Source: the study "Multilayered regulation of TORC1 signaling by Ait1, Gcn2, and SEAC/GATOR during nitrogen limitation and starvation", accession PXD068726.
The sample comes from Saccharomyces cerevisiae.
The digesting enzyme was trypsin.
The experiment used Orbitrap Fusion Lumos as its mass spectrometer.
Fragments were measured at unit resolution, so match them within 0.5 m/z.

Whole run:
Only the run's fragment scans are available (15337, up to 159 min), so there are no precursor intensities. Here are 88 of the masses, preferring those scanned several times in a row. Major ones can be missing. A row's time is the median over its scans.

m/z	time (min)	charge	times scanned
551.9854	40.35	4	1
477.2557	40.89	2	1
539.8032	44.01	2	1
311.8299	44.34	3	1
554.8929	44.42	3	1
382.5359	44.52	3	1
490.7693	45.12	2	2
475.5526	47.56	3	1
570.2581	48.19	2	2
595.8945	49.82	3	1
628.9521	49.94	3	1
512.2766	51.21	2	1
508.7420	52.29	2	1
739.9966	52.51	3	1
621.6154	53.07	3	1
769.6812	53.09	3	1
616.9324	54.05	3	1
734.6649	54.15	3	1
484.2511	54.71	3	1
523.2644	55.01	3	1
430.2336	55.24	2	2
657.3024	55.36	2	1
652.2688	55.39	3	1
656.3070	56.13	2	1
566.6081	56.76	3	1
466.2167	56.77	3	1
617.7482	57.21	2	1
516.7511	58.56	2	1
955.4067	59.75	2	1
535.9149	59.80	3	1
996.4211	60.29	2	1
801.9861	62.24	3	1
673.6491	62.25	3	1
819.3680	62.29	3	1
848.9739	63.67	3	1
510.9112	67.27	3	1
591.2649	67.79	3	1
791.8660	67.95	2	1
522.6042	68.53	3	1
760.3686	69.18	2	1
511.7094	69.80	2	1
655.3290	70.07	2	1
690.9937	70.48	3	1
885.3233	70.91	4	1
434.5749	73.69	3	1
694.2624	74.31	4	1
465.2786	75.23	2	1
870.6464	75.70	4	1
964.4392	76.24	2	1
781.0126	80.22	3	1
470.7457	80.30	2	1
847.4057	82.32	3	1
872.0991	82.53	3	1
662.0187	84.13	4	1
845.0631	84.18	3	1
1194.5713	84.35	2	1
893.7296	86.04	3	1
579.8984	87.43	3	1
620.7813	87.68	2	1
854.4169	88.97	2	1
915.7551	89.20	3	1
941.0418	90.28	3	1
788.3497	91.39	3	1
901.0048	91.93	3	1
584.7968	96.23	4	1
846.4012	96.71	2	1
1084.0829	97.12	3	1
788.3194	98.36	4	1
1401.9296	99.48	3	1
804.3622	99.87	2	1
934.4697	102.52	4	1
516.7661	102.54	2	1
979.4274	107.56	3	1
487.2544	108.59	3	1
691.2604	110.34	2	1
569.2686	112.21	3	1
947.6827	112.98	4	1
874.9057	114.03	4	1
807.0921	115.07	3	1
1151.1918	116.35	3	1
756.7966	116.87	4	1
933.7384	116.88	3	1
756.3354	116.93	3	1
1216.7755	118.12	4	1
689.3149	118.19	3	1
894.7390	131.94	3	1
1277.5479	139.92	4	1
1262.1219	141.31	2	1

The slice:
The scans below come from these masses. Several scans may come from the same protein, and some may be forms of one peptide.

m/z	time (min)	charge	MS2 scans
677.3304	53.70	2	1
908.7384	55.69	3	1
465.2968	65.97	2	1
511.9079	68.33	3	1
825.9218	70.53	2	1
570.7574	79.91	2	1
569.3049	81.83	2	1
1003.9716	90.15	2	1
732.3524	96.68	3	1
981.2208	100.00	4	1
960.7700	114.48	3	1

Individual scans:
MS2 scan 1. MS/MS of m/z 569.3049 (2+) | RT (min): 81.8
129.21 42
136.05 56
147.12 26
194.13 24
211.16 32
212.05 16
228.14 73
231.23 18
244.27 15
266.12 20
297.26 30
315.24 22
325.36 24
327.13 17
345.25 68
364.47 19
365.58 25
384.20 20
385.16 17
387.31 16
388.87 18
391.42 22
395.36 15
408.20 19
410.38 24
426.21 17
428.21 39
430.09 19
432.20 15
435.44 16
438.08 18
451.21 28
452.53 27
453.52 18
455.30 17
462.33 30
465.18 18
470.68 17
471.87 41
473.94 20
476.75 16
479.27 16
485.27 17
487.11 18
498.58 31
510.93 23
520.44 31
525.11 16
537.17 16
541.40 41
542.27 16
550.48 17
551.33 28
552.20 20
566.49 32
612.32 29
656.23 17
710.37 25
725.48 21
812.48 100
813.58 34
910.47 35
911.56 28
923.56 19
Call: VQSIAIT[Phospho]PTK
Reliability: secure, 98%
Source protein: Guanine nucleotide exchange factor LTE1 (LTE1, P07866)
Matched peaks: 812.48: y8-H3PO4 | 228.14: b2 | 345.25: y3 | 541.40: y5-H3PO4 | 428.21: b4 | 910.47: y8 | 813.58: y8-H3PO4 iso1 | 211.16: b2-NH3 | 520.44: parent-H3PO4^2 | 612.32: b6 or y6-H3PO4 | 147.12: y1 | 710.37: y6 | 315.24: b3 | 725.48: y7-H3PO4 | 542.27: y5-H3PO4 iso1

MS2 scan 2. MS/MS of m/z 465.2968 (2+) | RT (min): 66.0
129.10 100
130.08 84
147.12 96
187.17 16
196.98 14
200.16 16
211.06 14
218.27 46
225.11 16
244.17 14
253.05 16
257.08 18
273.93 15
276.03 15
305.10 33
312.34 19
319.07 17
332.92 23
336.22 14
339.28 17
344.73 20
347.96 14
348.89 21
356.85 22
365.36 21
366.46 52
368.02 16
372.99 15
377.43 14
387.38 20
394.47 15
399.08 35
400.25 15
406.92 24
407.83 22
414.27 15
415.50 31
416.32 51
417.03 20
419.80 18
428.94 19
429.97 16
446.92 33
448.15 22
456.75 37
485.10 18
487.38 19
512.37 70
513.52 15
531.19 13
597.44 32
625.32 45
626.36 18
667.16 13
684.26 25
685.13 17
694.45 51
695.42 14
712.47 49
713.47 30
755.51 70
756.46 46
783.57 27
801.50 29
Call: RLELLSAK
Reliability: secure, 99%
Source protein: Sulfite reductase [NADPH] subunit beta (MET5, P47169)
Matched peaks: 129.10: a1 | 147.12: y1 | 512.37: b4 | 694.45: b6-H2O | 712.47: b6 | 218.27: y2 | 625.32: b5 | 399.08: b3 | 305.10: y3 | 713.47: b6 iso1 | 783.57: b7 | 387.38: y7^2 | 626.36: b5 iso1 | 253.05: b2-NH3 | 200.16: y2-H2O | 513.52: b4 iso1 | 531.19: y5

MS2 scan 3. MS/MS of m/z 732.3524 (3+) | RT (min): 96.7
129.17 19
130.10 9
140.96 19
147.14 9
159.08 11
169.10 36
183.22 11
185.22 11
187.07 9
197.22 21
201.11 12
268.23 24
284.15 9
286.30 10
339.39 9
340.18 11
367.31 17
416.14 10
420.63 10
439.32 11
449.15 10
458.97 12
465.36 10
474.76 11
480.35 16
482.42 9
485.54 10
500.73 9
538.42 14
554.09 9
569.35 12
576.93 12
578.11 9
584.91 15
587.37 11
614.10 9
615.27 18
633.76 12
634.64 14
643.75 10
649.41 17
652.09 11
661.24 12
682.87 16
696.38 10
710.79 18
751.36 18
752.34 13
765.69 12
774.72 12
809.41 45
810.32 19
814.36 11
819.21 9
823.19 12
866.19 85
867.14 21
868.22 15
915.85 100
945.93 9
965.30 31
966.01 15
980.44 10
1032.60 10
Call: APVVISESEEDEDRVAIT[Phospho]R
Reliability: favoured, 70%
Runners-up: APVVIS[Phospho]ESEEDEDRVAITR - outside chance, 15%
Source protein: General transcription and DNA repair factor IIH subunit SSL1 (SSL1, Q04673)
Matched peaks for the first candidate: 915.85: y16-H3PO4^2 | 866.19: y15-H3PO4^2 | 809.41: y14-H3PO4^2 | 169.10: b2 | 965.30: y17-H3PO4^2 | 268.23: b3 | 367.31: b4 | 480.35: b5 | 696.38: b7

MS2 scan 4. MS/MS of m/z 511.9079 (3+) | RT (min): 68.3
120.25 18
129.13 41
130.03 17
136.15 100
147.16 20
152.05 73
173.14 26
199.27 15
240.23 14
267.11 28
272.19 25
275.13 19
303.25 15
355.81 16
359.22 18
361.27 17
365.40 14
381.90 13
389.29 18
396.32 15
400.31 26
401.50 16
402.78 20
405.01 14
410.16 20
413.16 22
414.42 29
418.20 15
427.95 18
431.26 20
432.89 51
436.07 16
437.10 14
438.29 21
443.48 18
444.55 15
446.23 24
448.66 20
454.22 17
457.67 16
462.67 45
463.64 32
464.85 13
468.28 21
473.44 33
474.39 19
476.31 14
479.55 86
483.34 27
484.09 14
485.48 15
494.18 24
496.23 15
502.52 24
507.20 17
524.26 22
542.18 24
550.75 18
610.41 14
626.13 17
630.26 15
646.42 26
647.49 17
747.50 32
Call: ANS[Phospho]ESAFTGSLNKK
Reliability: favoured, 70%
Runners-up: ANSES[Phospho]AFTGSLNKK - outside chance, 20%; ANSESAFT[Phospho]GSLNKK - outside chance, 5%
Source protein: Guanine nucleotide exchange factor LTE1 (LTE1, P07866)
Matched peaks for the first candidate: 479.55: parent-H3PO4^3 | 129.13: y1-H2O | 473.44: b9^2 | 747.50: y7 | 483.34: y9^2 | 646.42: y6 | 542.18: b6-H3PO4 | 502.52: y4 | 524.26: b11-H3PO4^2 | 147.16: y1 | 275.13: y2 | 389.29: y3 | 120.25: imm F | 630.26: b12^2

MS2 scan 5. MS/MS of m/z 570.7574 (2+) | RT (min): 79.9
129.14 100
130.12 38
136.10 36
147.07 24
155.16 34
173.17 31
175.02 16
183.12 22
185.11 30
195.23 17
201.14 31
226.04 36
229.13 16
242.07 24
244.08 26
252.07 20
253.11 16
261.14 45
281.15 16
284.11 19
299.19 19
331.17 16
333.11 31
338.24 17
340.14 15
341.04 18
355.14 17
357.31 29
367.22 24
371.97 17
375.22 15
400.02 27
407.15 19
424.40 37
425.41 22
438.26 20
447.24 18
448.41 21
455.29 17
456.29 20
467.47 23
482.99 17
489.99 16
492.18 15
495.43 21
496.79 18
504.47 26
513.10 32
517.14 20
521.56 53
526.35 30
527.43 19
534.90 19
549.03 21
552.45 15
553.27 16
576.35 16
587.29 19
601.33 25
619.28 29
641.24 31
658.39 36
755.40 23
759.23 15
Call: S[Phospho]LTTAYYNK
Reliability: favoured, 80%
Runners-up: SLT[Phospho]TAYYNK - outside chance, 20%
Source protein: Guanine nucleotide exchange factor LTE1 (LTE1, P07866)
Matched peaks for the first candidate: 129.14: y1-H2O | 521.56: parent-H3PO4^2 | 261.14: y2 | 424.40: y3 | 658.39: y5 | 136.10: imm Y | 619.28: b6-H3PO4 | 147.07: y1 | 183.12: b2-H3PO4 | 456.29: b5-H3PO4 | 587.29: y4 | 284.11: b3-H3PO4 | 281.15: b2 | 759.23: y6

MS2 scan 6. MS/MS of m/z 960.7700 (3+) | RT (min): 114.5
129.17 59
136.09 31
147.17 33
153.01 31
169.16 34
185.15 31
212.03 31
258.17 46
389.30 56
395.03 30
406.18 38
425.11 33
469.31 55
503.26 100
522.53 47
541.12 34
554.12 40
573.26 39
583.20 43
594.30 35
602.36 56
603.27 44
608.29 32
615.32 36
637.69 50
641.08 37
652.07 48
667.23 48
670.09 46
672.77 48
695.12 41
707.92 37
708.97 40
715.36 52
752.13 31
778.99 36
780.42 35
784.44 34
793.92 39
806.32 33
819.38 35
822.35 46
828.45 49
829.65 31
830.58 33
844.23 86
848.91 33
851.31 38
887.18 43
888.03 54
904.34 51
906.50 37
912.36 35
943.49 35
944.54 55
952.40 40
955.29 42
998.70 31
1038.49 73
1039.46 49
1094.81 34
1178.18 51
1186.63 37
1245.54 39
Call: DNDSHTGLDT[Phospho]PNSNSTSLDILVNNQK with an M+1 precursor
Reliability: uncertain, 60%
Runners-up: DNDSHTGLDTPNSNSTS[Phospho]LDILVNNQK with an M+1 precursor - outside chance, 5%; DNDSHTGLDTPNS[Phospho]NSTSLDILVNNQK with an M+1 precursor - outside chance, 5%; DNDSHTGLDTPNSNS[Phospho]TSLDILVNNQK with an M+1 precursor - outside chance, 5%
Source protein: Rho-type GTPase-activating protein 1 (RGA1, P39083), if the peptide is right
Matched peaks for the first candidate: 503.26: y4 | 389.30: y3 | 602.36: y5 | 715.36: y6 | 828.45: y7 | 822.35: b8-H2O | 955.29: b9 | 912.36: b17^2 | 943.49: y8 | 147.17: y1

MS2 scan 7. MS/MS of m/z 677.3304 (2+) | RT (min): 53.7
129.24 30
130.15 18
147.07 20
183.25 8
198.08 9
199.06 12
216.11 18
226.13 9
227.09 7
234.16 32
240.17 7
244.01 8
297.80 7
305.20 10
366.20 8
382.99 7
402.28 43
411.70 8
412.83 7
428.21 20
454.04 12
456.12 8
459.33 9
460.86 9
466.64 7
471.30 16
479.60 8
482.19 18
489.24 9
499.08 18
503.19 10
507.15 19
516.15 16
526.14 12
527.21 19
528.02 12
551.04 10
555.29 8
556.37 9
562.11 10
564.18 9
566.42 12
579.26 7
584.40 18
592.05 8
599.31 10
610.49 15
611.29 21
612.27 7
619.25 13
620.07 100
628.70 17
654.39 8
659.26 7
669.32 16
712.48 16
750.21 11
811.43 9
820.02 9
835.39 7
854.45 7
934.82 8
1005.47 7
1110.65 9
Call: QDSNVKLS[Phospho]PASK
Reliability: secure, 98%
Source protein: Rho-type GTPase-activating protein 1 (RGA1, P39083)
Matched peaks: 402.28: y4 | 234.16: y2 | 129.24: y1-H2O | 147.07: y1 | 428.21: b4-NH3 | 527.21: b5-NH3 | 584.40: y6-H3PO4 | 216.11: a2 or y2-H2O | 628.70: parent-H3PO4^2 | 712.48: y7-H3PO4 | 471.30: y5-H3PO4 | 526.14: b5-H2O | 305.20: y3 | 226.13: b2-H2O | 811.43: y8-H3PO4 | 1110.65: y10 | 654.39: b6-H2O | 244.01: b2 | 854.45: b8-H3PO4 | 1005.47: y9-H2O

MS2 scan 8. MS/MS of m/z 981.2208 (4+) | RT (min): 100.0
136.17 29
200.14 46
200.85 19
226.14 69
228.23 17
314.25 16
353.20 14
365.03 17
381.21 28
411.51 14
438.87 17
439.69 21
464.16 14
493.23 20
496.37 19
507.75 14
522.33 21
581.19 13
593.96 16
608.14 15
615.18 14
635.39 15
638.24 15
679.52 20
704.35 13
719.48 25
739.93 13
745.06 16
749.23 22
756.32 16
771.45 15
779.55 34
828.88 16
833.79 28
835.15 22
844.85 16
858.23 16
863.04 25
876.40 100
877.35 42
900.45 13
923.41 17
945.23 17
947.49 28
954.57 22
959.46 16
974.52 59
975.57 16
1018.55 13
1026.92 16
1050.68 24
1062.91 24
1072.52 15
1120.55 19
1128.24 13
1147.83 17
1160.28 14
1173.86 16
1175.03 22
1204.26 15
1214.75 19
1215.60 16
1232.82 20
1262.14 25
Call: NIYTNINNPS[Phospho]PS[Phospho]PPPSSKQPPSASAPQLPPATEPHK with an M+1 precursor
Reliability: uncertain, 50%
Runners-up: NIYTNINNPS[Phospho]PSPPPSS[Phospho]KQPPSASAPQLPPATEPHK with an M+1 precursor - outside chance, 5%; NIYTNINNPSPS[Phospho]PPPSS[Phospho]KQPPSASAPQLPPATEPHK with an M+1 precursor - outside chance, 5%; NIYTNINNPS[Phospho]PSPPPS[Phospho]SKQPPSASAPQLPPATEPHK with an M+1 precursor - outside chance, 5%
Source protein: Protein SOK1 (SOK1, P40317), if the peptide is right
Matched peaks for the first candidate: 876.40: y8 | 200.14: a2 | 877.35: y8 iso1 | 779.55: y7 | 136.17: imm Y | 381.21: y3 | 947.49: b8 | 719.48: b6 | 863.04: y17^2 | 493.23: y4-NH3 | 1214.75: y11 | 438.87: y8^2 | 1147.83: b20^2 | 228.23: b2 | 1215.60: y11 iso1 | 608.14: y11^2

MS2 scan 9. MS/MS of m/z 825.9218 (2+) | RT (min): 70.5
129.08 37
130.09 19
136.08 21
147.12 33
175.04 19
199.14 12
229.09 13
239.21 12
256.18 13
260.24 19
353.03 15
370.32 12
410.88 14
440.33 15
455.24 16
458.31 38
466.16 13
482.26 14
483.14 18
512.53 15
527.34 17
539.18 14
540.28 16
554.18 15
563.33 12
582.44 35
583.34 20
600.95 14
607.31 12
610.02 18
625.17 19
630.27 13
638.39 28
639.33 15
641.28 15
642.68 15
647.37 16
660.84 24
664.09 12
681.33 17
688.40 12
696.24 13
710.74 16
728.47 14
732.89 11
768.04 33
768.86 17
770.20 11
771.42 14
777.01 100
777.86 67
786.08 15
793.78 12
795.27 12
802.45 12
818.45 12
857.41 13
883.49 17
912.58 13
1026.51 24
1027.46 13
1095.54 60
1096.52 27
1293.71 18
Call: VRNIVNNTDS[Phospho]PTLK
Reliability: secure, 98%
Source protein: Guanine nucleotide exchange factor LTE1 (LTE1, P07866)
Matched peaks: 777.01: parent-H3PO4^2 | 1095.54: b10-H3PO4 | 458.31: y4 | 129.08: y1-H2O | 582.44: b5 | 147.12: y1 | 1096.52: b10-H3PO4 iso1 | 1026.51: b9 | 625.17: y5 | 260.24: y2 | 1293.71: b12-H3PO4 | 883.49: a8 | 527.34: y5-H3PO4 | 455.24: a4 | 647.37: b12-H3PO4^2 | 641.28: y11^2 | 440.33: y4-H2O | 857.41: y8-H3PO4 | 256.18: b2 | 1027.46: b9 iso1 | 370.32: b3 | 607.31: y5-H2O | 239.21: b2-NH3

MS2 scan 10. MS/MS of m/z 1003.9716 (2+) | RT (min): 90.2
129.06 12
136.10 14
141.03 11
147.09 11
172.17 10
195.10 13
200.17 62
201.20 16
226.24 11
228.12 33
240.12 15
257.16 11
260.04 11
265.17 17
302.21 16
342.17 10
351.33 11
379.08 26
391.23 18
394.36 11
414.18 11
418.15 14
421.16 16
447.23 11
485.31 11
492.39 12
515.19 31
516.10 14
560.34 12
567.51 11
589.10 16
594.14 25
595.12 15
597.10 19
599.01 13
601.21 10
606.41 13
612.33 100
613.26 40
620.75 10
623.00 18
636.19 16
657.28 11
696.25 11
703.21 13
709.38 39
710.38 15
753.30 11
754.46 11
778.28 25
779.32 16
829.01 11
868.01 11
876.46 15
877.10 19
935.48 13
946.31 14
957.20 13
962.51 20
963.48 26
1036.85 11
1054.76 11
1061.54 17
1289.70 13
Call: NIYTNINNPSPS[Phospho]PPPSSK
Reliability: probable, 95%
Source protein: Protein SOK1 (SOK1, P40317)
Matched peaks: 612.33: y6 | 200.17: a2 | 613.26: y6 iso1 | 709.38: y14-H3PO4^2 | 228.12: b2 | 515.19: y5 | 963.48: y9 | 962.51: y10-H3PO4 | 391.23: b3 | 779.32: y7 | 876.46: y8 | 136.10: imm Y | 516.10: y5 iso1 | 418.15: y4 | 606.41: b5 | 129.06: y1-H2O | 147.09: y1

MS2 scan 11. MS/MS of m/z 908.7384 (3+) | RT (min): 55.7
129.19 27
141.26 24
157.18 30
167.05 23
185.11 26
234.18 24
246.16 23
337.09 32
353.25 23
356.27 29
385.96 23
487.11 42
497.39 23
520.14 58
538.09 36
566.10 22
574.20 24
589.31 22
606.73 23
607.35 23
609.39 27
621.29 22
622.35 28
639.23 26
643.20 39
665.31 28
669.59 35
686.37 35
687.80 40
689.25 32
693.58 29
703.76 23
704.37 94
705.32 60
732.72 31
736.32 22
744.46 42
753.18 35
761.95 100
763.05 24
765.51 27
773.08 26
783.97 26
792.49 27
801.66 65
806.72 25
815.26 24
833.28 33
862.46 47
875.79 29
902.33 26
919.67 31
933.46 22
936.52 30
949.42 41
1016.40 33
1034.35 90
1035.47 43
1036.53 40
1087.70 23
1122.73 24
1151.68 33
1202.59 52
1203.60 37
Call: THSGPTTAS[Phospho]NPAPSSTNSSSAPSATNSK
Reliability: uncertain, 50%
Runners-up: THS[Phospho]GPTTASNPAPSSTNSSSAPSATNSK - outside chance, 20%; THSGPT[Phospho]TASNPAPSSTNSSSAPSATNSK - outside chance, 10%; T[Phospho]HSGPTTASNPAPSSTNSSSAPSATNSK - outside chance, 5%
Source protein: Protein SOK1 (SOK1, P40317)
Matched peaks for the first candidate: 761.95: y16^2 | 704.37: y7 | 1034.35: b10 | 520.14: y5 | 1202.59: b12 | 862.46: y9 | 1035.47: b10 iso1 | 949.42: y10 | 1036.53: y11 | 1203.60: b12 iso1 | 669.59: y14^2 | 1016.40: b10-H2O | 693.58: b14^2 | 129.19: y1-H2O | 902.33: b9-H2O | 1122.73: y24-H3PO4^2 or y23^2 | 234.18: y2 | 607.35: y6 | 589.31: y6-H2O

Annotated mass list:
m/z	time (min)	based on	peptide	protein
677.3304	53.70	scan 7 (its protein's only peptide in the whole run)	QDSNVKLS[Phospho]PASK	RGA1 (rests on one peptide)
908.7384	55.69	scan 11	THSGPTTAS[Phospho]NPAPSSTNSSSAPSATNSK (site uncertain)	SOK1
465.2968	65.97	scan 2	RLELLSAK	MET5
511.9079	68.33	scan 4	ANS[Phospho]ESAFTGSLNKK (site uncertain)	LTE1
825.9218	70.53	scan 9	VRNIVNNTDS[Phospho]PTLK	LTE1
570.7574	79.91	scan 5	S[Phospho]LTTAYYNK (site uncertain)	LTE1
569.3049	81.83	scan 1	VQSIAIT[Phospho]PTK	LTE1
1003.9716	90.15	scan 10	NIYTNINNPSPS[Phospho]PPPSSK	SOK1
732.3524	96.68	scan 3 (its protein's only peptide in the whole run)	APVVISESEEDEDRVAIT[Phospho]R (site uncertain)	SSL1 (rests on one peptide)
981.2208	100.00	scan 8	NIYTNINNPS[Phospho]PS[Phospho]PPPSSKQPPSASAPQLPPATEPHK with an M+1 precursor (only a guess)	SOK1, if the peptide is right
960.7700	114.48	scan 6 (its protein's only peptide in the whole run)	DNDSHTGLDT[Phospho]PNSNSTSLDILVNNQK with an M+1 precursor (uncertain)	RGA1, if the peptide is right (rests on one peptide)

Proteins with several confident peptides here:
- Scans 1, 4, 5 and 9: 4 peptides of Guanine nucleotide exchange factor LTE1 (LTE1, P07866). These scans cover residues 559-567, 680-693, 787-796 and 1026-1039 of its 1435 residues.
- Scans 10 and 11: 2 peptides of Protein SOK1 (SOK1, P40317). These scans cover residues 6-33 and 182-199 of its 901 residues. Scan 8 may belong here too.